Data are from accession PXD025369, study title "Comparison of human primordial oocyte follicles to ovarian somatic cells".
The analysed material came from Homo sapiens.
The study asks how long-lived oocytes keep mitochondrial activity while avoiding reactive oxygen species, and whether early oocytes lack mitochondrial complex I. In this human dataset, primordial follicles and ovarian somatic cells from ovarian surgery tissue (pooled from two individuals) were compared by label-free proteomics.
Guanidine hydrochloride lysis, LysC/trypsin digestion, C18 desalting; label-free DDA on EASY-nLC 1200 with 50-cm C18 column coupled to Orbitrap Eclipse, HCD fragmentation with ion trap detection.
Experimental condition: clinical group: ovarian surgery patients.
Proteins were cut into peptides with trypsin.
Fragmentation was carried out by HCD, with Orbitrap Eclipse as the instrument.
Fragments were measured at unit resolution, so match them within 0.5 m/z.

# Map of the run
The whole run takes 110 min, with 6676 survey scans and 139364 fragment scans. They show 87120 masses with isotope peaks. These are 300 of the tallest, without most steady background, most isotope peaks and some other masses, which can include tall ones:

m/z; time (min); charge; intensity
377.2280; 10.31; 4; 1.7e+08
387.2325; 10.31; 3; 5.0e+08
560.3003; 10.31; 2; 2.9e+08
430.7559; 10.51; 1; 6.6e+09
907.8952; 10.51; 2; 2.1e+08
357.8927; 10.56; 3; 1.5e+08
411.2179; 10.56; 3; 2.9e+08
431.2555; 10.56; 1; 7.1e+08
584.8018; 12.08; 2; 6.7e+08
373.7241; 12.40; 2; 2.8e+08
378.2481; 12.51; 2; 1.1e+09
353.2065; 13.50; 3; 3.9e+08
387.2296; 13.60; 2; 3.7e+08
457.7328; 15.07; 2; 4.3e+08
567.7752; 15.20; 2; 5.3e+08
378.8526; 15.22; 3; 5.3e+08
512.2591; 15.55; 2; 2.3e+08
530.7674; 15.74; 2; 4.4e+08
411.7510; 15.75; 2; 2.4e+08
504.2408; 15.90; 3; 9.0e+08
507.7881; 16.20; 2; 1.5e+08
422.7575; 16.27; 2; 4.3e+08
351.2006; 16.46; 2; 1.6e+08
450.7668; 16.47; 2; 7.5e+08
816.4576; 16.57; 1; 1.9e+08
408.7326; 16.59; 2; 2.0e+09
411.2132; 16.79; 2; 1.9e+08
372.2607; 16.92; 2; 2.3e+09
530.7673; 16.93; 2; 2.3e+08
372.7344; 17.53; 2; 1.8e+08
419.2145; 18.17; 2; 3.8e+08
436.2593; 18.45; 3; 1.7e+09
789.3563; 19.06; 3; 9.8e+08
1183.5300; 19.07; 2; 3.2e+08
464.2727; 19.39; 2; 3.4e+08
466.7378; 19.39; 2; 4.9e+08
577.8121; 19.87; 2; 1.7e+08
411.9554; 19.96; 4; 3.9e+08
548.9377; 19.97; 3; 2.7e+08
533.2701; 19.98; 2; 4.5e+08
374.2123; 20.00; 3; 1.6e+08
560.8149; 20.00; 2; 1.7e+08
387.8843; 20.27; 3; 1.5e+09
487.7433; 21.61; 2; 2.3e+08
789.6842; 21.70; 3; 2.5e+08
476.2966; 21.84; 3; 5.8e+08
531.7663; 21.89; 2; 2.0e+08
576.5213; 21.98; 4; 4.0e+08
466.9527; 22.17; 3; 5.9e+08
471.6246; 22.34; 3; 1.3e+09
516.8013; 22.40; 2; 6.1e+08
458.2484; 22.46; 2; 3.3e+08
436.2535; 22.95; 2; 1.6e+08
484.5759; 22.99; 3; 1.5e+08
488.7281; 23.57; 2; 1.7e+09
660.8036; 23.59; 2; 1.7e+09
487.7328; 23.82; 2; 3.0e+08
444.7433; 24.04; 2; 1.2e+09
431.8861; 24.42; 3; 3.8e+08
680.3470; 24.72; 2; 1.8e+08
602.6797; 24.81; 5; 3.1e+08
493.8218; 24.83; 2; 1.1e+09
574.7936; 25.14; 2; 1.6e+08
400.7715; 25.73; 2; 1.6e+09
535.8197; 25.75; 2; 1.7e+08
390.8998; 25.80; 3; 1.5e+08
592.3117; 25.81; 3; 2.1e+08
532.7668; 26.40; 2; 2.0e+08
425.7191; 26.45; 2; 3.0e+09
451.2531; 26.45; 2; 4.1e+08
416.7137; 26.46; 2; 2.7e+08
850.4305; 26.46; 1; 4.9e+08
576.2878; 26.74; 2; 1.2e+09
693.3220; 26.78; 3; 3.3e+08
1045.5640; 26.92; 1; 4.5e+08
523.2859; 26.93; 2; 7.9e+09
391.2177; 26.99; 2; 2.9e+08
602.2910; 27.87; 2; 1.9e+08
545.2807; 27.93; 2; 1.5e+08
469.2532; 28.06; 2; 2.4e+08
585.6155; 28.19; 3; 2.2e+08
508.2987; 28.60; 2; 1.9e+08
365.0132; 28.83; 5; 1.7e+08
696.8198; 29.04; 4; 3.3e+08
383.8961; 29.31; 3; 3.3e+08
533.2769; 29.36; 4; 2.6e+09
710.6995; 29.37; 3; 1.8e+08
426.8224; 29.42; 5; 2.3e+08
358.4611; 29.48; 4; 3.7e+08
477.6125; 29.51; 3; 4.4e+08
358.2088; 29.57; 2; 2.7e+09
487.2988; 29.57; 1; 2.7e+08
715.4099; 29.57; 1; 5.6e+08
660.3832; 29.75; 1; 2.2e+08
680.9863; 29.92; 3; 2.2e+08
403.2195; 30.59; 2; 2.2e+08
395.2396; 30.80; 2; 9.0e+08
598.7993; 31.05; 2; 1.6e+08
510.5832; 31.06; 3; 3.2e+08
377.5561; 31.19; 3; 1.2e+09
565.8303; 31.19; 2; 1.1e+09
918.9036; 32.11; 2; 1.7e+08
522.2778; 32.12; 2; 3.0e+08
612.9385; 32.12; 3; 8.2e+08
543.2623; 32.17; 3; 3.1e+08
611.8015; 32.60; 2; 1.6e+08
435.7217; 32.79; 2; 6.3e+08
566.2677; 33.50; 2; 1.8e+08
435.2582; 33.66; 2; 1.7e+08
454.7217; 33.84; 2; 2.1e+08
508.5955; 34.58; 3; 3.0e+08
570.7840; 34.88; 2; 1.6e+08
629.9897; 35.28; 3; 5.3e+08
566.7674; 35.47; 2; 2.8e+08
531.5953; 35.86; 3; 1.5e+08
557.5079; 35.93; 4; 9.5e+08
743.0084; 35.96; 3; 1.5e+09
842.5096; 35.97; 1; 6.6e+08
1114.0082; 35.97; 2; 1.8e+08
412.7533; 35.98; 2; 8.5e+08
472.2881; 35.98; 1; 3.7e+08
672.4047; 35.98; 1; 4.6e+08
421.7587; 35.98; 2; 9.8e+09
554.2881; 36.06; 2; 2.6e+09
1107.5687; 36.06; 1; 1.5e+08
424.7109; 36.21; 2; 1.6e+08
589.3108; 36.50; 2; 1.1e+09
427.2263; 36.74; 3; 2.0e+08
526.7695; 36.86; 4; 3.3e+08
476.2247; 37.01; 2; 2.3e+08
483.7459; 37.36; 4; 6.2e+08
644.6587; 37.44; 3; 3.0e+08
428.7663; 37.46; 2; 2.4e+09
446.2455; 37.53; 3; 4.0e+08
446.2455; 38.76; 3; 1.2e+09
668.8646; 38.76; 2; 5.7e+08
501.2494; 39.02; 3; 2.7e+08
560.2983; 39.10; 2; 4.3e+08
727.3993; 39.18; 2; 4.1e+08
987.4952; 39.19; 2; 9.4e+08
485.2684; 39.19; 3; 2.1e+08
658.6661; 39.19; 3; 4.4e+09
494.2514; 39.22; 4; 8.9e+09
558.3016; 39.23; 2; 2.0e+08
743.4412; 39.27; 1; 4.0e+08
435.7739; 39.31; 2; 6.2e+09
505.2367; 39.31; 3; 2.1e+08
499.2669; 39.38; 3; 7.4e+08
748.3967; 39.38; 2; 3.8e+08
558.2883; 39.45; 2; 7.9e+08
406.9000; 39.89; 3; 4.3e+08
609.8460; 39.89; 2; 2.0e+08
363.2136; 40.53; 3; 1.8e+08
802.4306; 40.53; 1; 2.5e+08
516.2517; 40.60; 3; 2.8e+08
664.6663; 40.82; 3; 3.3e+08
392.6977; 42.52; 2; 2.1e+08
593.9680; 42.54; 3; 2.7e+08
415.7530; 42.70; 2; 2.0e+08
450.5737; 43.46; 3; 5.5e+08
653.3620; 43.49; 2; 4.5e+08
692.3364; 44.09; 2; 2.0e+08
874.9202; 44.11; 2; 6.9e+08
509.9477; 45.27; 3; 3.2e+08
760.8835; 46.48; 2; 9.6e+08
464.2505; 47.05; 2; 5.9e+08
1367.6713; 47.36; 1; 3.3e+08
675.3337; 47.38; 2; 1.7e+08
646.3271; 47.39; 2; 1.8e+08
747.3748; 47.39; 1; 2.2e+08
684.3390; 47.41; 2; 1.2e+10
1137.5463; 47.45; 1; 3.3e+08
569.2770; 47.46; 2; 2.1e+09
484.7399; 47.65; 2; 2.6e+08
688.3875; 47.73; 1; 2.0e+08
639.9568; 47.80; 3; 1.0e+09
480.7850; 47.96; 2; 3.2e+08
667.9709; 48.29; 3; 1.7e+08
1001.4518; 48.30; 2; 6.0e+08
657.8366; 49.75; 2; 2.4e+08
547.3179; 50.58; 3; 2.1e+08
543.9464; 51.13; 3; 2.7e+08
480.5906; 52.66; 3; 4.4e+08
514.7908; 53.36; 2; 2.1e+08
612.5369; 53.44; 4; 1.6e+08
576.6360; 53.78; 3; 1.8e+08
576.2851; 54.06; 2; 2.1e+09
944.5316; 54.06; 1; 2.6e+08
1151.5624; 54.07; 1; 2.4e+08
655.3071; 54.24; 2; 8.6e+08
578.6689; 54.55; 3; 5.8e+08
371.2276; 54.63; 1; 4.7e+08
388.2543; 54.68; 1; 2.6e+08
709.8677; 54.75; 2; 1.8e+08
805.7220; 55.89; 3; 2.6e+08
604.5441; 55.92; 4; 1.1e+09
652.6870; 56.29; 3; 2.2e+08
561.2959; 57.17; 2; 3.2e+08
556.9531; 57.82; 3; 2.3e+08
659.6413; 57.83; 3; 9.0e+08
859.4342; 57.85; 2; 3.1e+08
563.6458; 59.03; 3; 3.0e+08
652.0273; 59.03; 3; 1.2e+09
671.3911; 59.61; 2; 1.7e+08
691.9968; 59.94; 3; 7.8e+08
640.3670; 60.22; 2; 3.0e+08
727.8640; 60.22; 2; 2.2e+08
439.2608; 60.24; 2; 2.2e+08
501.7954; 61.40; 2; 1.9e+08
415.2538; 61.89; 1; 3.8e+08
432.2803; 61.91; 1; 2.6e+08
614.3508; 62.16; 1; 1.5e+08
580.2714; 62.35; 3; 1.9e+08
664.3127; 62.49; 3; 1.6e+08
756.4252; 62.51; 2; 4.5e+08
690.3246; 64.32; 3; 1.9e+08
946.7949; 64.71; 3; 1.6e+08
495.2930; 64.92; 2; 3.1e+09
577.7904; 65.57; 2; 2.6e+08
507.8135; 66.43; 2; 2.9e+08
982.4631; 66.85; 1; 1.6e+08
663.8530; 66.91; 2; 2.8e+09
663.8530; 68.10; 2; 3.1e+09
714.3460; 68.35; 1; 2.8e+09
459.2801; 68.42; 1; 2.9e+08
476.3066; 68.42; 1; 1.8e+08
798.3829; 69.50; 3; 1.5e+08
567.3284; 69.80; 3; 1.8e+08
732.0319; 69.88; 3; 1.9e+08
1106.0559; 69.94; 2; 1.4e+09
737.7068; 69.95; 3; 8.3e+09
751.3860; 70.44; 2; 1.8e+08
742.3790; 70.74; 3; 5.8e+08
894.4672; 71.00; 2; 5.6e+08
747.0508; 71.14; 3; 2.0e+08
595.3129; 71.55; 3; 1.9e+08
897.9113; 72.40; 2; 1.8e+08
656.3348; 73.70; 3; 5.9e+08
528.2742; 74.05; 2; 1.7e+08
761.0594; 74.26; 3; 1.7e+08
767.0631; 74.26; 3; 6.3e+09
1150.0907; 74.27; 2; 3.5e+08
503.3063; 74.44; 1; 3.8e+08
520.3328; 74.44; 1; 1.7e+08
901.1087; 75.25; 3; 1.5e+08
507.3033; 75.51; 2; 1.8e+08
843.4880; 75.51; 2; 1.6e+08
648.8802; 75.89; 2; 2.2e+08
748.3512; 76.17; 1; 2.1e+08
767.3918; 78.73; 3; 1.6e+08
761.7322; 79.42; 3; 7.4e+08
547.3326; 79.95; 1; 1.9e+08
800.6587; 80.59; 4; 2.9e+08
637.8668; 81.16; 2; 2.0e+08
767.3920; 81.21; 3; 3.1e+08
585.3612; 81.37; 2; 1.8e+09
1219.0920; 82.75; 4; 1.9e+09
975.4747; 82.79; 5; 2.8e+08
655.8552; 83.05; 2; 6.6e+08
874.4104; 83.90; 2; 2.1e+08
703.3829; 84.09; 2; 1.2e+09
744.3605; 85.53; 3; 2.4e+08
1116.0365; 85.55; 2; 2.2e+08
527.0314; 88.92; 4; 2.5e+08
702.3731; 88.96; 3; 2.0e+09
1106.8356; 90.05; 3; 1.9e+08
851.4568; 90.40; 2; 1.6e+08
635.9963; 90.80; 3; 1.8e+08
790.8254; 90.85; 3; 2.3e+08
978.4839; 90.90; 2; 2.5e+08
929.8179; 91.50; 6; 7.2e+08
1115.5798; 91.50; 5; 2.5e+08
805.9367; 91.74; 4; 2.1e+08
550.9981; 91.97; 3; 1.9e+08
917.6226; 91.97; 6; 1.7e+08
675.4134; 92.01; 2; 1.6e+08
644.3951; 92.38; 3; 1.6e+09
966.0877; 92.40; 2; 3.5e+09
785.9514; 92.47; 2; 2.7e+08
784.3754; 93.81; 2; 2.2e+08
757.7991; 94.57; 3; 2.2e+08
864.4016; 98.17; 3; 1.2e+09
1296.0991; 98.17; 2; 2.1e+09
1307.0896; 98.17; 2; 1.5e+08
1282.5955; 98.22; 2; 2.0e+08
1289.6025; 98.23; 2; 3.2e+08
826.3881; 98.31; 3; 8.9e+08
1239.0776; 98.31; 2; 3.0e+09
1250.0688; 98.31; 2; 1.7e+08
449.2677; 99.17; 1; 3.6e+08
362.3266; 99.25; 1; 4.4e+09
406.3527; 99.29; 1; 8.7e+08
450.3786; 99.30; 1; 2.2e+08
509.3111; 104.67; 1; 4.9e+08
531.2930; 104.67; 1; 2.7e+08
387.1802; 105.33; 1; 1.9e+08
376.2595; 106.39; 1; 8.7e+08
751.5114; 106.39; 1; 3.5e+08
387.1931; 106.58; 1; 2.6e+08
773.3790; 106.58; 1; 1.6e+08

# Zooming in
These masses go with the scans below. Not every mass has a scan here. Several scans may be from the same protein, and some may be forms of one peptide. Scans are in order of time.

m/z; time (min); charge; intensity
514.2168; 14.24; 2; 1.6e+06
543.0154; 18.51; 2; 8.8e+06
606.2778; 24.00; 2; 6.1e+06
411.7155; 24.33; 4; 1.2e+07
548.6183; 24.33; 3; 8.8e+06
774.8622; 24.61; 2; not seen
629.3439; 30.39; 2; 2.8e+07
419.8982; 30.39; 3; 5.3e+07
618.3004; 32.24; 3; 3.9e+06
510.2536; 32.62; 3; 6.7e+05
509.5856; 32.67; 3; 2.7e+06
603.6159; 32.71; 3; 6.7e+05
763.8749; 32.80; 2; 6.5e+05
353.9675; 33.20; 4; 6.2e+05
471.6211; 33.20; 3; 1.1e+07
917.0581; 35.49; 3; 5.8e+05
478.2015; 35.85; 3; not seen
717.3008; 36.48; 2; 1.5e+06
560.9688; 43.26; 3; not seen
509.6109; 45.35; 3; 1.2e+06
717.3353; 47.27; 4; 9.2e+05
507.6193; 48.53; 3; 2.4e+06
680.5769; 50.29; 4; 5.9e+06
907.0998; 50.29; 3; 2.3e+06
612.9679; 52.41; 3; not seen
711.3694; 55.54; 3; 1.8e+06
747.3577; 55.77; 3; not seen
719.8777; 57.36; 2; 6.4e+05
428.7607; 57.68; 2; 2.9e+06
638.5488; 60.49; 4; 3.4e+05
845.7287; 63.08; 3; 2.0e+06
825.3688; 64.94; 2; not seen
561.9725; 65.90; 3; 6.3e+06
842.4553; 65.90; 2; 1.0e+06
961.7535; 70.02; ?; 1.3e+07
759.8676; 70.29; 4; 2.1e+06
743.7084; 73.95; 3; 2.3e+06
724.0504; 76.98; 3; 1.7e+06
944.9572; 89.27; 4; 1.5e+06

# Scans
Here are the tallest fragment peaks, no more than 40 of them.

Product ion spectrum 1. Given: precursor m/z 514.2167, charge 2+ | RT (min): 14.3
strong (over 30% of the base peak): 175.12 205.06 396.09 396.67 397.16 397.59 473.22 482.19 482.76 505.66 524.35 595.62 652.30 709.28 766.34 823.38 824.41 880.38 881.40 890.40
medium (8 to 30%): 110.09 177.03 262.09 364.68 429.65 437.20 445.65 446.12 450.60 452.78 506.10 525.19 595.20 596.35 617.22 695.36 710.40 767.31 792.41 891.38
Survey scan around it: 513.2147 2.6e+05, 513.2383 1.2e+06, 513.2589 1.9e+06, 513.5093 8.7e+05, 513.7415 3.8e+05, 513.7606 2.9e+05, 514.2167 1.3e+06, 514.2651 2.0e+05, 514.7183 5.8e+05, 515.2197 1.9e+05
Peak assignments: y1 = 175.12; y3 = 437.20; y4 = 524.35; y5 = 595.20; y6 = 652.30; y7 = 709.28; y8 = 766.34; y9 = 823.38; y10 = 880.38; b2 = 205.06; b3 = 262.09; a2 = 177.03; y4 M+1 = 525.19; y7 M+1 = 710.40; y8 M+1 = 767.31; y9 M+1 = 824.41; y10 M+1 = 881.40
Peptide: M(ox)GGGGGASFDR (confidence 0.99)
Protein: Heterogeneous nuclear ribonucleoprotein M (HNRNPM, P52272)

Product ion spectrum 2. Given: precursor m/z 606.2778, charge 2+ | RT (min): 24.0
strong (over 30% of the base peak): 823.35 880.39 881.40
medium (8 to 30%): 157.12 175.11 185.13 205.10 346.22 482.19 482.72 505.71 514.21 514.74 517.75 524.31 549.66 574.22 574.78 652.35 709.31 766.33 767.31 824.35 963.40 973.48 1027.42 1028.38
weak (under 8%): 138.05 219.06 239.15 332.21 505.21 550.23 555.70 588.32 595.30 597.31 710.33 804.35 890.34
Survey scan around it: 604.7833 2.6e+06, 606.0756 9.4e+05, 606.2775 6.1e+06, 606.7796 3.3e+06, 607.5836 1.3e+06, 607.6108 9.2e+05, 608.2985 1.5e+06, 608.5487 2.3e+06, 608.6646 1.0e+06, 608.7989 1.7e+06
Against scan 1, this peptide measures about 184.12 Da heavier. Shared peaks include that scan's y1, y4, y5, y6, y7, y8, y9 and y10.
Peak assignments: y1 = 175.11; y4 = 524.31; y5 = 595.30; y6 = 652.35; y7 = 709.31; y8 = 766.33; y9 = 823.35; y10 = 880.39; y11 = 1027.42; y11++ = 514.21; y12++ = 549.66; b2 = 185.13; b3 = 332.21; y7-H2O++ = 346.22; y11-H2O++ = 505.21; a2 or y1-H2O = 157.12; parent-H2O++ = 597.31; y7 M+1 = 710.33; y8 M+1 = 767.31; y9 M+1 = 824.35; y10 M+1 = 881.40; y11 M+1 = 1028.38
Peptide: LAM(ox)GGGGGASFDR (confidence 0.99)
Protein: Heterogeneous nuclear ribonucleoprotein M (HNRNPM, P52272)

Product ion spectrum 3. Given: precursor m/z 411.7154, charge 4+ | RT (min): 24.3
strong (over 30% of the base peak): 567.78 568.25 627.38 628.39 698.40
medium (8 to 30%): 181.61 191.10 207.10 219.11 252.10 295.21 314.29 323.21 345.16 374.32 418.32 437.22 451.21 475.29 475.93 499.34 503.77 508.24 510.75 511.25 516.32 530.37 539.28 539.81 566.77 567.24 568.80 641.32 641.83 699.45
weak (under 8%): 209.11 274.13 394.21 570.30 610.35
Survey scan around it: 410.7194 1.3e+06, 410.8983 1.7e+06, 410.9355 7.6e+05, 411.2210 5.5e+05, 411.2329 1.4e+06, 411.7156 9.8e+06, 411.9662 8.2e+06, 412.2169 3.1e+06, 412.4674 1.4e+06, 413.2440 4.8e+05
Peak assignments: y3 = 374.32; y5 = 530.37; y6 = 627.38; y6++ = 314.29; y7 = 698.40; y8++ = 418.32; y10++ = 475.29; y11++ = 511.25; y13++ = 567.78; y14++ = 641.83; b2 = 219.11; b6 = 567.24; y6-NH3 = 610.35; b4-H2O = 345.16; a2 = 191.10; y12++ or a6 = 539.28; y6 M+1 = 628.39; y7 M+1 = 699.45
Peptide: FAGSFGGAGGHAPGVARK (confidence 0.99)
Protein: Heterogeneous nuclear ribonucleoprotein M (HNRNPM, P52272)

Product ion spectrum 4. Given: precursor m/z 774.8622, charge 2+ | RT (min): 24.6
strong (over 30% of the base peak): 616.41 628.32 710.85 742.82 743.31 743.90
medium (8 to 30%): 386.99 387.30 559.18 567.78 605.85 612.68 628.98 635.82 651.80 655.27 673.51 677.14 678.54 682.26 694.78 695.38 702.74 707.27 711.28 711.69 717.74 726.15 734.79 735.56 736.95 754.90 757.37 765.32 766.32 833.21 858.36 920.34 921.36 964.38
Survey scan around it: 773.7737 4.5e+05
Peak assignments: y5 = 678.54; y7 = 920.34; y10++ = 655.27; b3 = 386.99; b6 = 743.31
Peptide: (pyro)-QQM(ox)LENQM(ox)EVRK (confidence 0.90)
Protein: Spectrin beta chain, non-erythrocytic 1 (SPTBN1, Q01082)

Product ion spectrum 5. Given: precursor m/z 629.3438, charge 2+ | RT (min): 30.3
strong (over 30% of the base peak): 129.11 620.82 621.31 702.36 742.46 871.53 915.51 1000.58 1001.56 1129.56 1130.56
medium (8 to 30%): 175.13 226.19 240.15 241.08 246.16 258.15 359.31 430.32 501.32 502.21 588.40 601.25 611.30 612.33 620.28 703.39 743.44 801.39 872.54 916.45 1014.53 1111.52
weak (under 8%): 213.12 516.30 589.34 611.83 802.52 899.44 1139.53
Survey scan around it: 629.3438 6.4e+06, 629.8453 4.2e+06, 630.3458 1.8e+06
Peak assignments: y1 = 175.13; y2 = 246.16; y3 = 359.31; y4 = 430.32; y5 = 501.32; y7 = 742.46; y8 = 871.53; y9 = 1000.58; y10 = 1129.56; b2 = 258.15; b4 = 516.30; b8 = 899.44; y10-H2O = 1111.52; b2-H2O = 240.15; b5-H2O = 611.30; b5-NH3 or y6-NH3 = 612.33; parent-H2O++ = 620.82; parent-NH3++ = 621.31; y5 M+1 = 502.21; y7 M+1 = 743.44; y8 M+1 = 872.54; y9 M+1 = 1001.56; y10 M+1 = 1130.56
Peptide: KEEELQAALAR (confidence 0.99)
Protein: Myosin-11 (MYH11, P35749) (or a close relative)

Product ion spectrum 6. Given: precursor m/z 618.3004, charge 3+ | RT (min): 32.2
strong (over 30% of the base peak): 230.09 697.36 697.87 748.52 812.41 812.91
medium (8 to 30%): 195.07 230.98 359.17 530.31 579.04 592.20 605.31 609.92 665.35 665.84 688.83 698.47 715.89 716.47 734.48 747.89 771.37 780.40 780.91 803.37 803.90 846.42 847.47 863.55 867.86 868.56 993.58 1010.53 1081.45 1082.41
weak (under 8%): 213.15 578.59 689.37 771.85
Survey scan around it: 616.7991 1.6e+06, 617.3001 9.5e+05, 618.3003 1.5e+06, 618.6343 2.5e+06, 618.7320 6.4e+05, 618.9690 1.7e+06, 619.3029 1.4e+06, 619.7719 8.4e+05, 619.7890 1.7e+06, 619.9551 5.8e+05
Peak assignments: y4 = 530.31; y6 = 734.48; y7 = 863.55; y8 = 1010.53; y10++ = 605.31; y13++ = 747.89; y14++ = 812.41; b2 = 230.09; b3 = 359.17; y6-H2O = 716.47; y7-NH3 = 846.42; y14-H2O++ = 803.37; y15-H2O+++ = 578.59; b2-NH3 = 213.15; y12++ or b7-H2O = 697.36
Peptide: TQETPSAQM(ox)EGFLNRK (confidence 0.99)
Protein: Spectrin beta chain, non-erythrocytic 1 (SPTBN1, Q01082)

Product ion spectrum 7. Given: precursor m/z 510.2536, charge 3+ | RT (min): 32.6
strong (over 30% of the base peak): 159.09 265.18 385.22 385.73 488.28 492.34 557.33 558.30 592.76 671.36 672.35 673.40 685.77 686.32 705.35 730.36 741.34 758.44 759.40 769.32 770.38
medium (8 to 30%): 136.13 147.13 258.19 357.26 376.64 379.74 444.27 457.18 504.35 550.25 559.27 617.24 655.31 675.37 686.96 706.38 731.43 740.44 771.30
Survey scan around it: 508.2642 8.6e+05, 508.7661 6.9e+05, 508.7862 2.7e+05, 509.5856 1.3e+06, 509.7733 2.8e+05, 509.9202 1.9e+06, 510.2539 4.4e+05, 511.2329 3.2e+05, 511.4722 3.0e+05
Peak assignments: y1 = 147.13; y3 = 457.18; y4 = 558.30; y5 = 672.35; y6 = 769.32; y6++ = 385.22; b2 = 258.19; b3 = 444.27; b4 = 557.33; b5 = 671.36; b6 = 758.44; b6++ = 379.74; b10++ = 617.24; y5-NH3 = 655.31; b6-H2O = 740.44; immonium Y = 136.13; immonium W = 159.09; y4 M+1 = 559.27; y5 M+1 = 673.40; y6 M+1 = 770.38
Peptide: TRWLNSPNTYM(ox)K with an M+2 precursor (confidence 0.99)
Protein: Gamma-adducin (ADD3, Q9UEY8)

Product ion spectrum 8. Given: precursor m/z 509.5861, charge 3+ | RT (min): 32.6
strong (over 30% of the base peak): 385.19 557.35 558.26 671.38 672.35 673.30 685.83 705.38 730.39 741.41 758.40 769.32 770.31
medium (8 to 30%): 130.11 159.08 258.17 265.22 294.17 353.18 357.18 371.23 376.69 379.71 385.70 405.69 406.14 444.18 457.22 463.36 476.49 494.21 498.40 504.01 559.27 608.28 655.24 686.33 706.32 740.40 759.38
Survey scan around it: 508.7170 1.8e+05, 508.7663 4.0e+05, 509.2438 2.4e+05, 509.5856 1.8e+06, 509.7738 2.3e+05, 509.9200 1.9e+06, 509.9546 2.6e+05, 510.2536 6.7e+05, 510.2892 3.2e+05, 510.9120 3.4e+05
Peak assignments: y2 = 294.17; y3 = 457.22; y4 = 558.26; y5 = 672.35; y6 = 769.32; y6++ = 385.19; b2 = 258.17; b3 = 444.18; b4 = 557.35; b5 = 671.38; b6 = 758.40; b6++ = 379.71; y5-NH3 = 655.24; b6-H2O = 740.40; b10-H2O++ = 608.28; immonium W = 159.08; y4 M+1 = 559.27; y5 M+1 = 673.30; b6 M+1 = 759.38; y6 M+1 = 770.31
Peptide: TRWLNSPNTYM(ox)K (confidence 0.99)
Protein: Gamma-adducin (ADD3, Q9UEY8)

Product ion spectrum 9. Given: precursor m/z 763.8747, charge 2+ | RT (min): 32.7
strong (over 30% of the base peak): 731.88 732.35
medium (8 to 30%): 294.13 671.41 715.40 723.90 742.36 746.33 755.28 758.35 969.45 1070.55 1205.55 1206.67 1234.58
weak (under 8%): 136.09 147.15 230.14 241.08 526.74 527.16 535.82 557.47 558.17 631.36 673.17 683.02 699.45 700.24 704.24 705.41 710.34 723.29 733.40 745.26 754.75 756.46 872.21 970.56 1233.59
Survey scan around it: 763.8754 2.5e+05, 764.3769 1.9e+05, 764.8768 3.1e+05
Same neutral mass as scan 8, in a different charge state and at about the same time. Shared peaks include scan 8's b4, b5, b6, y2 and y4.
Peak assignments: y1 = 147.15; y2 = 294.13; y4 = 558.17; b4 = 557.47; b5 = 671.41; b6 = 758.35; b8 = 969.45; b9 = 1070.55; b9++ = 535.82; b10 = 1233.59; b2-NH3 = 241.08; a2 = 230.14; a10 = 1205.55; immonium Y = 136.09
Peptide: TRWLNSPNTYM(ox)K (confidence 0.99)
Protein: Gamma-adducin (ADD3, Q9UEY8)

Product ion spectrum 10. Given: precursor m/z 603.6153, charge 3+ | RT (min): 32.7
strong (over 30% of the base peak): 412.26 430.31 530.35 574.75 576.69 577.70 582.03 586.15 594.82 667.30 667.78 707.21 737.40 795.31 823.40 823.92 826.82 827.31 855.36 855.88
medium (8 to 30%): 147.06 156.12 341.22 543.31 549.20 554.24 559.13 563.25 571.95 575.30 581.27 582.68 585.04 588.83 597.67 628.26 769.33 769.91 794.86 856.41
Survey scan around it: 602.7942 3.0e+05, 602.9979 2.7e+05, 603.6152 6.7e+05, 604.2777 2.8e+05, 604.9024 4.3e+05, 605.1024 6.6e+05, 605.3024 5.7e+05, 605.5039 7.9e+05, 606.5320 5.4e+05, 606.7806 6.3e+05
Peak assignments: y1 = 147.06; y9++ = 574.75; y11++ = 667.30; y13++ = 769.33; y14++ = 827.31; y15++ = 855.36; parent-H2O+++ = 597.67
Peptide: VGDGM(ox)NAYM(ox)AYRVTTK (confidence 0.90)
Protein: Sorting nexin-2 (SNX2, O60749)

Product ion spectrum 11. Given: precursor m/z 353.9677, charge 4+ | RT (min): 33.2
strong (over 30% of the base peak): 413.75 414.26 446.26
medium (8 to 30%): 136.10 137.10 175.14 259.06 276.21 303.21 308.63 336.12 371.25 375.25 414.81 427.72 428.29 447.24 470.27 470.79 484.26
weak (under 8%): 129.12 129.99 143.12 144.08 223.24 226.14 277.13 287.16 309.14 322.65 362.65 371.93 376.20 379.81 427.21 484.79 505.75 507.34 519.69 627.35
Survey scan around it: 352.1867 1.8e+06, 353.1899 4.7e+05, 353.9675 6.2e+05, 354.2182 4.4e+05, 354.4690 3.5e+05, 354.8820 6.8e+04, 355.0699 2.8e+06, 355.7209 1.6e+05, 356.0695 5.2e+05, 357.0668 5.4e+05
Peak assignments: y1 = 175.14; y2 = 276.21; y3 = 375.25; y4 = 446.26; b4++ = 287.16; b5++ = 322.65; b6++ = 371.25; b7++ = 427.72; b8++ = 484.26; b11+++ = 413.75; y2-NH3 = 259.06; b2-NH3 = 303.21; b5-NH3 = 627.35; immonium Y = 136.10; y3 M+1 = 376.20; y4 M+1 = 447.24
Peptide: YRPRAPIIAVTR (confidence 0.99)
Protein: Pyruvate kinase PKM (PKM, P14618)

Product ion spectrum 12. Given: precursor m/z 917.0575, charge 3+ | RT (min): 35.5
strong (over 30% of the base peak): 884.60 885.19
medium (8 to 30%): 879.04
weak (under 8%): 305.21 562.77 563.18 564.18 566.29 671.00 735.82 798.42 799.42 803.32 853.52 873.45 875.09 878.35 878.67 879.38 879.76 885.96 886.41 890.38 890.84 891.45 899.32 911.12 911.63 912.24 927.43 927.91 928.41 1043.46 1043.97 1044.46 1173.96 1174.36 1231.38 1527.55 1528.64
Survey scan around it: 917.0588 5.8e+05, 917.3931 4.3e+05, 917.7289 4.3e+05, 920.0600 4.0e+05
Peak assignments: y3 = 305.21; y5 = 566.29; y10++ = 562.77; y12++ = 671.00; b7 = 798.42; y17-H3PO4++ = 927.43; b14-H3PO4 = 1527.55; b19-H3PO4++ = 1043.46; b21-H3PO4++ = 1174.36; parent-H3PO4+++ = 884.60; parent-H2O+++ = 911.12; b7 M+1 = 799.42
Peptide: RVIENADGS(ph)EEETDTRDADFNGTK (confidence 0.80)
Protein: Myosin-11 (MYH11, P35749), if the peptide is right

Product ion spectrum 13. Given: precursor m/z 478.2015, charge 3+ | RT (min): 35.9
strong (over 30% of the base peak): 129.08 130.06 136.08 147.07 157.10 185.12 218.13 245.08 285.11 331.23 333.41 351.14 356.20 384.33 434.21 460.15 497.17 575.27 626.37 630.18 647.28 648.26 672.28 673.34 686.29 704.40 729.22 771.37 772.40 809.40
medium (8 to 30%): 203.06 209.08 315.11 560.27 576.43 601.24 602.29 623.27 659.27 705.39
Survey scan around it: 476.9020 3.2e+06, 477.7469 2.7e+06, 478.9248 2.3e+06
Peak assignments: y1 = 147.07; y2 = 218.13; y3 = 331.23; y5 = 575.27; y6 = 704.40; y11++ = 659.27; b5 = 630.18; b6 = 729.22; y1-H2O = 129.08; b4-H2O = 497.17; a2 = 203.06; y4 or y8++ = 460.15; y5 M+1 = 576.43; y6 M+1 = 705.39
Peptide: DDM(ox)HDVEDELAK (confidence 0.99)
Protein: Gamma-adducin (ADD3, Q9UEY8)

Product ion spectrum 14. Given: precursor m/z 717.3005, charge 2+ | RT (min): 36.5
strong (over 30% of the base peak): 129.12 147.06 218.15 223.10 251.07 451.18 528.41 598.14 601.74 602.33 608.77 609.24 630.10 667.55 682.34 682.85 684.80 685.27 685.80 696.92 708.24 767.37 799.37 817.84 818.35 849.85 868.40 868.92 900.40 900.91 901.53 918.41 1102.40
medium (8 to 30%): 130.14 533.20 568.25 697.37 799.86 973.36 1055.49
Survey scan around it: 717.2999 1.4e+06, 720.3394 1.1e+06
Peak assignments: y1 = 147.06; y2 = 218.15; y8 = 918.41; y9 = 1055.49; y9++ = 528.41; y10++ = 601.74; b5 = 630.10; b8 = 973.36; b9 = 1102.40; y1-H2O = 129.12
Peptide: DDM(ox)HDVEDELAK with an M+1 precursor (confidence 0.99)
Protein: Gamma-adducin (ADD3, Q9UEY8)

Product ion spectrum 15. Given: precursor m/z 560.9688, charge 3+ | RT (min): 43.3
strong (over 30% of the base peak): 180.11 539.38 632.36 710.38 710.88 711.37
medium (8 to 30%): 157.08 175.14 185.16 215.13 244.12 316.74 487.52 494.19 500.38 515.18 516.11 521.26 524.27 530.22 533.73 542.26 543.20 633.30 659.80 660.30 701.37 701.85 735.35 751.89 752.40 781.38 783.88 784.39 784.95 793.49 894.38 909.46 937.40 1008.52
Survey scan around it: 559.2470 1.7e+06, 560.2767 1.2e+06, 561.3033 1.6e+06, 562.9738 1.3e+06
Peak assignments: y1 = 175.14; y5 = 632.36; y5++ = 316.74; y11++ = 659.80; y12++ = 710.88; y13++ = 783.88; y1-H2O = 157.08; y5 M+1 = 633.30
Peptide: LM(ox)TTLRNTTPNFVR with an M+1 precursor (confidence 0.90)
Protein: Myosin-11 (MYH11, P35749)

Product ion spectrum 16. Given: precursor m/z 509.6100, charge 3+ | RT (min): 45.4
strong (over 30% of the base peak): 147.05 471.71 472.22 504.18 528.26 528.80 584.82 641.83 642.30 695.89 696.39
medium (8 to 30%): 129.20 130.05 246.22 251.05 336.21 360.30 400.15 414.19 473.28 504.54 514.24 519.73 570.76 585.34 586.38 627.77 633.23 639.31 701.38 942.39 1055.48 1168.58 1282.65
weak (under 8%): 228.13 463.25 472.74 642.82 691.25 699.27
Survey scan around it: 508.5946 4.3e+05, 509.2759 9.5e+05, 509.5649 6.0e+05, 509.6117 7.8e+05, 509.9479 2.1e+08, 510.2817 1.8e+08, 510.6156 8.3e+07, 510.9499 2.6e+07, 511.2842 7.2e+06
Peak assignments: y1 = 147.05; y4 = 472.22; y9++ = 514.24; y11++ = 627.77; b9 = 1055.48; b9++ = 528.26; b10 = 1168.58; b10++ = 584.82; b12++ = 691.25; y1-H2O = 129.20; y1-NH3 = 130.05; a2 = 246.22
Peptide: WSEPSEPLELVIK (confidence 0.65); alternatively YLKEYQDLLNVK with an M+1 precursor (confidence 0.15)
Protein: Immunoglobulin superfamily member 1 (IGSF1, Q8N6C5), if the peptide is right

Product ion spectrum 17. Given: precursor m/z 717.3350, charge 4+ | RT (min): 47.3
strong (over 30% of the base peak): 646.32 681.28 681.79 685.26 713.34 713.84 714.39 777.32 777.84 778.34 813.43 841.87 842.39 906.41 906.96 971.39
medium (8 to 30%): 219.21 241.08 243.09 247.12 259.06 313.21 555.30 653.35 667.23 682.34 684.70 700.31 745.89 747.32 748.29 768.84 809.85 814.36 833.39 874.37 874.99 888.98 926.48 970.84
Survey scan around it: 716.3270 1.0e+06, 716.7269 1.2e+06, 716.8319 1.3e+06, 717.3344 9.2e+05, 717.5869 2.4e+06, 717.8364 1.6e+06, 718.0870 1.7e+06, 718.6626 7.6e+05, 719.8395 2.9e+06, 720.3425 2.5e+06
Peak assignments: y13++ = 777.32; y14++ = 841.87; y15++ = 906.41; y16++ = 970.84; b3 = 313.21; b5 = 555.30; b7 = 813.43; b8 = 926.48; b7 M+1 = 814.36
Peptide: IAQLEEELEEEQGNM(ox)EAM(ox)SDRVRK (confidence 0.90)
Protein: Myosin-11 (MYH11, P35749)

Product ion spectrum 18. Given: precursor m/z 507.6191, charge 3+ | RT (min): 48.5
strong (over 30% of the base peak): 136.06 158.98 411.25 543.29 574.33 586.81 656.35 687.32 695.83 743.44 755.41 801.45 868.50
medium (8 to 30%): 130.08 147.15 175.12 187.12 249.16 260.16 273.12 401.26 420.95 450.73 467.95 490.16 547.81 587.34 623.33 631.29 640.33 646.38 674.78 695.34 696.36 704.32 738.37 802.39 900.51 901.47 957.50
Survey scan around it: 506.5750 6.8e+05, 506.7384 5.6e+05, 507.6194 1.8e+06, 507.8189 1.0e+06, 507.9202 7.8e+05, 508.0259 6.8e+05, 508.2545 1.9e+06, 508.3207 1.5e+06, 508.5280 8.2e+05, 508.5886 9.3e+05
Peak assignments: y1 = 147.15; y6 = 656.35; y7 = 743.44; y9 = 957.50; y10++ = 547.81; y12++ = 640.33; y13++ = 704.32; y1-NH3 = 130.08; y13-H2O++ = 695.34; b11-H2O++ = 586.81
Peptide: IQGQHTISPLDLAK (confidence 0.98)
Protein: Poly(rC)-binding protein 1 (PCBP1, Q15365)

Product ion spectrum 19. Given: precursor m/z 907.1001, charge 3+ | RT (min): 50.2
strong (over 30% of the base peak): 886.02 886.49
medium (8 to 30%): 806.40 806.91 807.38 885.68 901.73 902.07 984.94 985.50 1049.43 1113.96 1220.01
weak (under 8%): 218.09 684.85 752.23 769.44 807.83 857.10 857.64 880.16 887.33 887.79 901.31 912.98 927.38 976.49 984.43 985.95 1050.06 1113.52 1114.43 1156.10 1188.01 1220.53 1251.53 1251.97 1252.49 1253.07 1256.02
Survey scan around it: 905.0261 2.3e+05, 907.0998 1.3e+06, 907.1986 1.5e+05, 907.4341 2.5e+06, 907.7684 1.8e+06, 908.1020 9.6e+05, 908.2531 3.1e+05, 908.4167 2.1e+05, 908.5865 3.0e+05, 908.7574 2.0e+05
Peak assignments: y2 = 218.09; y6 = 752.23; b6 = 769.44; b11++ = 684.85; b13++ = 806.91; b16++ = 984.94; b17++ = 1049.43; b18++ = 1113.96; b20++ = 1251.53; parent-H2O+++ = 901.31
Peptide: LRQLEEERNSLQDQLDEEM(ox)EAK (confidence 0.90)
Protein: Myosin-11 (MYH11, P35749)

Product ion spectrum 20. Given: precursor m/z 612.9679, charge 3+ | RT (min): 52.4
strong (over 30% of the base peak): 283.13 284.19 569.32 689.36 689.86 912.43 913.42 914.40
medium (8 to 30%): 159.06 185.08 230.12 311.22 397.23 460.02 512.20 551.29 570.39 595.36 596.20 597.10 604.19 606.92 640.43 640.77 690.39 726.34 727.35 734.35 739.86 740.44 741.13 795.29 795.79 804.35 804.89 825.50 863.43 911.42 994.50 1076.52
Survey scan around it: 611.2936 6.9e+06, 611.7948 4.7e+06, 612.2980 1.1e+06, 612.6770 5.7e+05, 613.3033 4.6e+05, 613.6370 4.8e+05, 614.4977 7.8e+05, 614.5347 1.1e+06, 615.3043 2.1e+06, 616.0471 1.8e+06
Compared with scan 6, this peptide measures about 16.00 Da lighter. Recurring here: that scan's b2, y6 and y7. Shifted by that mass, divided by the ion's charge: that scan's y8 to 994.50, y10++ to 597.10, y13++ to 739.86, y14++ to 804.89.
Peak assignments: y6 = 734.35; y7 = 863.43; y8 = 994.50; y10++ = 597.10; y11++ = 640.77; y12++ = 689.36; y13++ = 739.86; y14++ = 804.89; b2 = 230.12; b4 or y12+++ = 460.02; parent-H2O+++ = 606.92
Peptide: TQETPSAQMEGFLNRK (confidence 0.99)
Protein: Spectrin beta chain, non-erythrocytic 1 (SPTBN1, Q01082)

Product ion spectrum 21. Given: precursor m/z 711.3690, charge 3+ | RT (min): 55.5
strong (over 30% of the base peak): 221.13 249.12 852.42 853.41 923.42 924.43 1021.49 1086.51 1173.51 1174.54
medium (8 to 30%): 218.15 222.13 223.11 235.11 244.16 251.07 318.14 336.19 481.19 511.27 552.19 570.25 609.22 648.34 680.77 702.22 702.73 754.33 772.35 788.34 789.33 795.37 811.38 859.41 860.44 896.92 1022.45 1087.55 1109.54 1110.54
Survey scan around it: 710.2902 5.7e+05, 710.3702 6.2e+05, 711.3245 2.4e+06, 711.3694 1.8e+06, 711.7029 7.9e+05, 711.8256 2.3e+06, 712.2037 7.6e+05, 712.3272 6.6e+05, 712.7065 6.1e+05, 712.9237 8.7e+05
Peak assignments: y4 = 511.27; y7 = 811.38; y9 = 1021.49; y13++ = 680.77; y18++ = 896.92; b9 = 772.35; y2-NH3 = 244.16; b17++ or b9-H2O = 754.33; y9 M+1 = 1022.45
Peptide: LGGIGM(ox)GLGPGGQPIDANHLNK (confidence 0.80)
Protein: Heterogeneous nuclear ribonucleoprotein M (HNRNPM, P52272), if the peptide is right

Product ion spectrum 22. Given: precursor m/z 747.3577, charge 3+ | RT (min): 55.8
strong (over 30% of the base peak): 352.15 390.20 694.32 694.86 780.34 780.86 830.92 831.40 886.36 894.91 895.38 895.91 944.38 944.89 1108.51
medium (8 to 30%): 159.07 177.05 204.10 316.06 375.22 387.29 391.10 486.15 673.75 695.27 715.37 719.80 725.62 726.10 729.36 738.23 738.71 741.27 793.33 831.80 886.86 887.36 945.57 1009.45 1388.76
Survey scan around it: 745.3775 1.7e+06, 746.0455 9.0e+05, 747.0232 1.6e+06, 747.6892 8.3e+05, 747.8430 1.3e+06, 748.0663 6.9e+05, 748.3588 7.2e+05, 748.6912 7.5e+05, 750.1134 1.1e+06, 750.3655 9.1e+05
Peak assignments: y2 = 204.10; y3 = 390.20; y14++ = 694.32; y16++ = 780.86; y17++ = 830.92; y18++ = 895.38; y19++ = 944.89; b3 = 352.15; y4-NH3 = 486.15; a2 = 177.05; parent-H2O+++ = 741.27; immonium W = 159.07
Peptide: GFM(ox)VQTGDPTGTGRGGNSIWGK with an M+1 precursor (confidence 0.90)
Protein: Peptidyl-prolyl cis-trans isomerase-like 3 (PPIL3, Q9H2H8)

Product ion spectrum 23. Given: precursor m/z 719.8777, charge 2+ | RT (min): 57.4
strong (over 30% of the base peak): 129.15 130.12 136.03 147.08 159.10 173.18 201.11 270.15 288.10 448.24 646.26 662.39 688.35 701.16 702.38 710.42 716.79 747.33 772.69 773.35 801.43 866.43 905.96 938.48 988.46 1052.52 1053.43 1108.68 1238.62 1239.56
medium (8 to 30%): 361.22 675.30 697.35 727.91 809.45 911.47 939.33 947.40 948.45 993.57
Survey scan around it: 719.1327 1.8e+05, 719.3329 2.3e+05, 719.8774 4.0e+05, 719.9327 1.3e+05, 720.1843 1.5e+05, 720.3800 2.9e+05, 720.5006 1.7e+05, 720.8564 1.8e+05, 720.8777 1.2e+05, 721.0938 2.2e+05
Peak assignments: y1 = 147.08; y3 = 361.22; y4 = 448.24; y6 = 662.39; y7 = 809.45; y8 = 938.48; y9 = 1052.52; y11 = 1238.62; b2 = 201.11; b3 = 288.10; y1-H2O = 129.15; b3-H2O = 270.15; a2 = 173.18; y8 M+1 = 939.33; y9 M+1 = 1053.43; y11 M+1 = 1239.56
Peptide: SLSVNEM(ox)TLSTLK (confidence 0.99)
Protein: Dihydropyrimidine dehydrogenase [NADP(+)] (DPYD, Q12882)

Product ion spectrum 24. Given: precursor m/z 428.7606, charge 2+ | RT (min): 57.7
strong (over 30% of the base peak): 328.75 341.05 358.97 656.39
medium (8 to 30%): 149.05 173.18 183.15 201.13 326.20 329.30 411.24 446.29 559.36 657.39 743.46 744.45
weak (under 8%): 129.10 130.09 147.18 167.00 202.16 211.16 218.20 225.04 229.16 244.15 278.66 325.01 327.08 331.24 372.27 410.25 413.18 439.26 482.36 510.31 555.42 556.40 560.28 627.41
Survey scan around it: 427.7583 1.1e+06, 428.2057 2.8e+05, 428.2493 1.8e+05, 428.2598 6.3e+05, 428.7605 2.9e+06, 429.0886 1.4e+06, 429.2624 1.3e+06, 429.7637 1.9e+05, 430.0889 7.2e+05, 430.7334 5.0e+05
Relative to scan 18, this peptide measures about 664.33 Da lighter. The peaks in common include scan 18's y1, y6 and y7. Shifted by that mass, divided by the ion's charge: scan 18's y13++ to 372.27 (y7++ here).
Peak assignments: y1 = 147.18; y2 = 218.20; y3 = 331.24; y4 = 446.29; y5 = 559.36; y6 = 656.39; y6++ = 328.75; y7 = 743.46; y7++ = 372.27; b2 = 201.13; b4 = 411.24; y1-H2O = 129.10; b2-H2O = 183.15; a2 = 173.18; y5 M+1 = 560.28; y6 M+1 = 657.39; y7 M+1 = 744.45
Peptide: ISPLDLAK (confidence 0.99)
Protein: Poly(rC)-binding protein 1 (PCBP1, Q15365)

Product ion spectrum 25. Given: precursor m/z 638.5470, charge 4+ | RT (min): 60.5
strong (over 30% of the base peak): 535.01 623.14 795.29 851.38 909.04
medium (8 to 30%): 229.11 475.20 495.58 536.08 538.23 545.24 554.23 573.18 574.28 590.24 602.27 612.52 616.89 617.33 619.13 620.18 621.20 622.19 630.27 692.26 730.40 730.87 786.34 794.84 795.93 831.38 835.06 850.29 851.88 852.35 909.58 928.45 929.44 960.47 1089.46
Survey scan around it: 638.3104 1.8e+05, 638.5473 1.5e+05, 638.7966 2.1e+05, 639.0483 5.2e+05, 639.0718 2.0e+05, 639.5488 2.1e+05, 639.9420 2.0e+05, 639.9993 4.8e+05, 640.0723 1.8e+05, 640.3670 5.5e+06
Peak assignments: y5 = 573.18; y7 = 831.38; y8 = 960.47; y9 = 1089.46; y9++ = 545.24; y12++ = 730.40; y13++ = 795.29; y14++ = 851.38; y15++ = 909.04; b4 = 475.20; b5 = 622.19; b7 = 850.29; y10++ or b10-H2O++ = 602.27
Peptide: M(ox)AQQM(ox)LDLEEQLEEEEAARQK (confidence 0.99)
Protein: Myosin-11 (MYH11, P35749)

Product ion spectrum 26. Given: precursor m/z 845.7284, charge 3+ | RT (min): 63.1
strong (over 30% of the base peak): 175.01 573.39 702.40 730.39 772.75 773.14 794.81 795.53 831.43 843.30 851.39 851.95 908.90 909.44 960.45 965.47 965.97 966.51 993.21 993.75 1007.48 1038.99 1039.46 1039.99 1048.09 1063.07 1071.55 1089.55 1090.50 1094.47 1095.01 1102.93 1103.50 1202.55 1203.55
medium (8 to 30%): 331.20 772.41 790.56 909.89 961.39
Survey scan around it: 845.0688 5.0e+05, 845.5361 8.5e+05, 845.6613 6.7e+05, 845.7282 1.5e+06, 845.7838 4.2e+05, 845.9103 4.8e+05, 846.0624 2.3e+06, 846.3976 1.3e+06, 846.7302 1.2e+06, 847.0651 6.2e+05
Relative to scan 25, this peptide measures about 16.00 Da lighter. The peaks in common include that scan's y5, y7, y8, y9, y12++, y13++, y14++ and y15++.
Peak assignments: y5 = 573.39; y6 = 702.40; y7 = 831.43; y8 = 960.45; y9 = 1089.55; y12++ = 730.39; y13++ = 794.81; y14++ = 851.39; y15++ = 908.90; y16++ = 965.97; y17++ = 1039.46; y18++ = 1103.50; b3 = 331.20; y19-H2O+++ = 772.41; a2 = 175.01; y10 or y20++ = 1202.55; y8 M+1 = 961.39; y9 M+1 = 1090.50
Peptide: MAQQM(ox)LDLEEQLEEEEAARQK (confidence 0.98)
Protein: Myosin-11 (MYH11, P35749)

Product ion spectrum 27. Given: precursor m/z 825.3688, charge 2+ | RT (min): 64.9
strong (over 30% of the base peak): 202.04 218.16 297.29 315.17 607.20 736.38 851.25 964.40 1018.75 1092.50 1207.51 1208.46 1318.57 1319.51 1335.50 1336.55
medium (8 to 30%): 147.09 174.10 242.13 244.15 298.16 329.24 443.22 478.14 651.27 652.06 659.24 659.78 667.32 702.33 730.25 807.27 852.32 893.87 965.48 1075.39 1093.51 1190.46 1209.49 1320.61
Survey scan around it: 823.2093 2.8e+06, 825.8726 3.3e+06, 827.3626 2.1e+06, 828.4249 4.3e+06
Peak assignments: y1 = 147.09; y2 = 218.16; y4 = 478.14; y5 = 607.20; y6 = 736.38; y7 = 851.25; y8 = 964.40; y9 = 1092.50; y10 = 1207.51; y11 = 1335.50; b2 = 202.04; b3 = 315.17; b4 = 443.22; y3-H2O = 329.24; y9-NH3 = 1075.39; y10-NH3 = 1190.46; y11-H2O++ = 659.24; a2 = 174.10; y7 M+1 = 852.32; y8 M+1 = 965.48; y9 M+1 = 1093.51; y10 M+1 = 1208.46; y11 M+1 = 1336.55
Peptide: NSLQDQLDEEMEAK (confidence 0.99)
Protein: Myosin-11 (MYH11, P35749)

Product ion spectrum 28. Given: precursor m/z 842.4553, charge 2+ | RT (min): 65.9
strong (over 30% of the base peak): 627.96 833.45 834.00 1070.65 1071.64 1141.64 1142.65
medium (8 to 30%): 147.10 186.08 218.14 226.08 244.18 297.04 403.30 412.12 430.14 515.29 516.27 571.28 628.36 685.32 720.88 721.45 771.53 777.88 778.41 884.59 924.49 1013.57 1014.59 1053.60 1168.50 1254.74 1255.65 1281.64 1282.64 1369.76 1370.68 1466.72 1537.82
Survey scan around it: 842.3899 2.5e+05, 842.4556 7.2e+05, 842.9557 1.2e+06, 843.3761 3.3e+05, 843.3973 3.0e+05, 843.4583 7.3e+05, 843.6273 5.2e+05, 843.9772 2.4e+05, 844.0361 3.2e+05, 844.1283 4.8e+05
Peak assignments: y1 = 147.10; y2 = 218.14; y4 = 403.30; y5 = 516.27; y7 = 771.53; y8 = 884.59; y9 = 1013.57; y10 = 1070.65; y11 = 1141.64; y11++ = 571.28; y12 = 1254.74; y12++ = 627.96; y13 = 1369.76; y13++ = 685.32; y14++ = 720.88; y15++ = 778.41; b2 = 244.18; b4 = 430.14; b11 = 1168.50; b12 = 1281.64; b14 = 1466.72; b15 = 1537.82; y10-NH3 = 1053.60; b2-H2O = 226.08; b3-H2O = 297.04; b4-H2O = 412.12; a5 = 515.29; parent-H2O++ = 833.45; y10 M+1 = 1071.64; y11 M+1 = 1142.65; y12 M+1 = 1255.65; b12 M+1 = 1282.64; y13 M+1 = 1370.68
Peptide: ENADLAGELRVLGQAK (confidence 0.99)
Protein: Myosin-11 (MYH11, P35749)

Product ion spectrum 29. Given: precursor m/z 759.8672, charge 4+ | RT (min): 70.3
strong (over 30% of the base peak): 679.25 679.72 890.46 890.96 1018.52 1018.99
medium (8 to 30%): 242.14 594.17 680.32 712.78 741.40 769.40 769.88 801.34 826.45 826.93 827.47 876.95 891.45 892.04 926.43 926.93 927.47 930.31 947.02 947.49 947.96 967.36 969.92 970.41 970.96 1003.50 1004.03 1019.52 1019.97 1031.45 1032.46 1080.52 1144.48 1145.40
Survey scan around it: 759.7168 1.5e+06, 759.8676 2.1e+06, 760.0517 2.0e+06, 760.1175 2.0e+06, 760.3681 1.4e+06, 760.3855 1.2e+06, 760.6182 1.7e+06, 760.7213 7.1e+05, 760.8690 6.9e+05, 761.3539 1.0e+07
Peak assignments: y7 = 801.34; y8 = 930.31; y9 = 1031.45; y10 = 1144.48; b8 = 741.40; b16++ = 712.78; b17++ = 769.40; b18++ = 826.45; b19++ = 890.46; b19+++ = 594.17; b20++ = 947.02; b21++ = 1003.50; y18-H2O++ = 1018.52; y9 M+1 = 1032.46; y10 M+1 = 1145.40
Peptide: ARGGNIGDGGGAADRVINQILTEM(ox)DGM(ox)STK (confidence 0.90)
Protein: Transitional endoplasmic reticulum ATPase (VCP, P55072)

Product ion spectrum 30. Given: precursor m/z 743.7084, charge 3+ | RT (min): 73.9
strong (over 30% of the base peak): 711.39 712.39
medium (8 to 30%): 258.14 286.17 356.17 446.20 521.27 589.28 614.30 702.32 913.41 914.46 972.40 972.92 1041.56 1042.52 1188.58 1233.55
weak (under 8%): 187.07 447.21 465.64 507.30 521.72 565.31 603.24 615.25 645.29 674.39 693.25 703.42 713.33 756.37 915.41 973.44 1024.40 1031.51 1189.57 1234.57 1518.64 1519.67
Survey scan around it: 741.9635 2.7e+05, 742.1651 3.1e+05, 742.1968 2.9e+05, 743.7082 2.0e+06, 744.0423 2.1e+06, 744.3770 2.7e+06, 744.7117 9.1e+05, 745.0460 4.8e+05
Peak assignments: y4 = 446.20; y6 = 614.30; y7 = 711.39; y7++ = 356.17; y17++ = 972.92; b2 = 286.17; b4 = 589.28; b12 = 1518.64; a2 = 258.14; a5 = 674.39; y10++ or b8++ = 521.27; b5 or b11++ = 702.32; y9 or b7 = 913.41; b8 or y10 = 1041.56; y11 or b9 = 1188.58; y4 M+1 = 447.21; y6 M+1 = 615.25; y7 M+1 = 712.39; b12 M+1 = 1519.67
Peptide: VWFRIPNQFQSDPPAPSDK (confidence 0.99)
Protein: Heme-binding protein 1 (HEBP1, Q9NRV9)

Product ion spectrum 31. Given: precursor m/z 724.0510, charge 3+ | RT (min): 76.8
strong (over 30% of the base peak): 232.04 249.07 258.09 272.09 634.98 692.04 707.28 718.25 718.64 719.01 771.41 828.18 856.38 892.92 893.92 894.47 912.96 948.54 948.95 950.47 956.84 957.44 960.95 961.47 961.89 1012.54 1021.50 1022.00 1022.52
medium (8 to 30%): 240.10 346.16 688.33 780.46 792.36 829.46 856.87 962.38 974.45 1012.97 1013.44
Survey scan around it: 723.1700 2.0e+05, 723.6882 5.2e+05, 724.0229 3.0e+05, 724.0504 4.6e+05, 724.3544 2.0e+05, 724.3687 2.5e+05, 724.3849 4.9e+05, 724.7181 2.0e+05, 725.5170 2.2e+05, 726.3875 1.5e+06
Peak assignments: y3 = 346.16; y13++ = 707.28; y14++ = 771.41; y15++ = 828.18; y16++ = 892.92; y17++ = 956.84; y18++ = 1021.50; b2 = 258.09; b14++ = 792.36; b15++ = 856.38; b16++ = 912.96; b17++ = 948.54; b2-H2O = 240.10; b9 or b18++ = 1012.54; parent-H2O+++ = 718.25
Peptide: KEEELQAALARLDDEIAQK (confidence 0.98)
Protein: Myosin-11 (MYH11, P35749)

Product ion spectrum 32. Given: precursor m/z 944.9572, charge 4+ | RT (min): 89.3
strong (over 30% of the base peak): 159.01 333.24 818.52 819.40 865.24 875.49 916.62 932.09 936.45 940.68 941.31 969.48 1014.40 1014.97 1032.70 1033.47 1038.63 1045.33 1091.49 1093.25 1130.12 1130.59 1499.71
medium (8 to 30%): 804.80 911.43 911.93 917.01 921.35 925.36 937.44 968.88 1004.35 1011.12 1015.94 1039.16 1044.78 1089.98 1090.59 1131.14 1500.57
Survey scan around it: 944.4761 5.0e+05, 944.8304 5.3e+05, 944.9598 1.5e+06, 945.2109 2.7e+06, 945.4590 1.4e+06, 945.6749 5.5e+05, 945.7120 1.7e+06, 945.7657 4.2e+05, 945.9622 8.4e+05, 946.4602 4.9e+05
Peak assignments: y2 = 333.24; y7 = 818.52; y9 = 1004.35; y10 = 1091.49; y17++ = 921.35; y19++ = 1014.97; y26+++ = 936.45; y30+++ = 1093.25; b14 = 1499.71; b16++ = 875.49; b17++ = 911.43; b18++ = 968.88; b19++ = 1032.70; b20++ = 1089.98; b26+++ = 925.36; b29+++ = 1011.12; b30+++ = 1044.78; y31+++ or y21-H2O++ = 1130.59; parent-H2O++++ = 940.68; immonium W = 159.01; b14 M+1 = 1500.57
Peptide: DTGNIGQERVDTVNHLADELINSGHSDAATIAEWK (confidence 0.90)
Protein: Spectrin beta chain, non-erythrocytic 1 (SPTBN1, Q01082)

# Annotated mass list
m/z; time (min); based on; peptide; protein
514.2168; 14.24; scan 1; M(ox)GGGGGASFDR; HNRNPM
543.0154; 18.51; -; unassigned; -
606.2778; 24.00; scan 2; LAM(ox)GGGGGASFDR; HNRNPM
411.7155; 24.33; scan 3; FAGSFGGAGGHAPGVARK; HNRNPM
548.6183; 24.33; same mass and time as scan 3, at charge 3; FAGSFGGAGGHAPGVARK; HNRNPM
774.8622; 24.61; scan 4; (pyro)-QQM(ox)LENQM(ox)EVRK; SPTBN1
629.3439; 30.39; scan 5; KEEELQAALAR; MYH11 (or a close relative)
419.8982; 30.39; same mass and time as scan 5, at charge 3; KEEELQAALAR; MYH11 (or a close relative)
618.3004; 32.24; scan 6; TQETPSAQM(ox)EGFLNRK; SPTBN1
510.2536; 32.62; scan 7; TRWLNSPNTYM(ox)K with an M+2 precursor; ADD3
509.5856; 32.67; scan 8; TRWLNSPNTYM(ox)K; ADD3
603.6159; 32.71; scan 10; VGDGM(ox)NAYM(ox)AYRVTTK; SNX2
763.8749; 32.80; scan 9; TRWLNSPNTYM(ox)K; ADD3
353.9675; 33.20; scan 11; YRPRAPIIAVTR; PKM
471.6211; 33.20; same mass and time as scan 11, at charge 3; YRPRAPIIAVTR; PKM
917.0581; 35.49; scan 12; RVIENADGS(ph)EEETDTRDADFNGTK (uncertain); MYH11, if the peptide is right
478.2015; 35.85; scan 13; DDM(ox)HDVEDELAK; ADD3
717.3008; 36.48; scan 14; DDM(ox)HDVEDELAK with an M+1 precursor; ADD3
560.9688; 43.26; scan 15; LM(ox)TTLRNTTPNFVR with an M+1 precursor; MYH11
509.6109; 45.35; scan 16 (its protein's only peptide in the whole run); WSEPSEPLELVIK (uncertain); IGSF1, if the peptide is right (rests on one peptide)
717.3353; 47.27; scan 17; IAQLEEELEEEQGNM(ox)EAM(ox)SDRVRK; MYH11
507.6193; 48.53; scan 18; IQGQHTISPLDLAK; PCBP1
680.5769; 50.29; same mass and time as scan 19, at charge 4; LRQLEEERNSLQDQLDEEM(ox)EAK; MYH11
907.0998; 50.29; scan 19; LRQLEEERNSLQDQLDEEM(ox)EAK; MYH11
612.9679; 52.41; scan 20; TQETPSAQMEGFLNRK; SPTBN1
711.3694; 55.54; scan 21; LGGIGM(ox)GLGPGGQPIDANHLNK (uncertain); HNRNPM, if the peptide is right
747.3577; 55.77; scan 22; GFM(ox)VQTGDPTGTGRGGNSIWGK with an M+1 precursor; PPIL3
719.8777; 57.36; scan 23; SLSVNEM(ox)TLSTLK; DPYD
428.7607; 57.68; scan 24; ISPLDLAK; PCBP1
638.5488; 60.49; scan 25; M(ox)AQQM(ox)LDLEEQLEEEEAARQK; MYH11
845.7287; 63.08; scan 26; MAQQM(ox)LDLEEQLEEEEAARQK; MYH11
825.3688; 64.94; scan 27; NSLQDQLDEEMEAK; MYH11
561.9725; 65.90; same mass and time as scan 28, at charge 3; ENADLAGELRVLGQAK; MYH11
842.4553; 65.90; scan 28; ENADLAGELRVLGQAK; MYH11
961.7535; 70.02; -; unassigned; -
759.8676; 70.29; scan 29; ARGGNIGDGGGAADRVINQILTEM(ox)DGM(ox)STK; VCP
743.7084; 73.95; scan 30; VWFRIPNQFQSDPPAPSDK; HEBP1
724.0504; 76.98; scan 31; KEEELQAALARLDDEIAQK; MYH11
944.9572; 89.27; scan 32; DTGNIGQERVDTVNHLADELINSGHSDAATIAEWK; SPTBN1

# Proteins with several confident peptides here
- Scans 1, 2 and 3: 3 peptides of Heterogeneous nuclear ribonucleoprotein M (HNRNPM, P52272). These scans cover residues 609-621 and 634-651 of its 730 residues. Scan 21 may belong here too.
- Scans 4, 6, 20 and 32: 3 peptides of Spectrin beta chain, non-erythrocytic 1 (SPTBN1, Q01082). These scans cover residues 1422-1433, 1746-1780 and 2192-2207 of its 2364 residues.
- Scans 5, 15, 17, 19, 25, 26, 27, 28 and 31: 8 peptides of Myosin-11 (MYH11, P35749). These scans cover residues 664-677, 948-968, 1088-1106, 1232-1247, 1338-1359 and 1738-1761 of its 1972 residues. 1 of the peptides could also come from a close relative. Scan 12 may belong here too.
- Scans 7, 8, 9, 13 and 14: 2 peptides of Gamma-adducin (ADD3, Q9UEY8). These scans cover residues 437-448 and 633-644 of its 706 residues.
- Scans 18 and 24: 2 peptides of Poly(rC)-binding protein 1 (PCBP1, Q15365). These scans cover residues 224-237 of its 356 residues.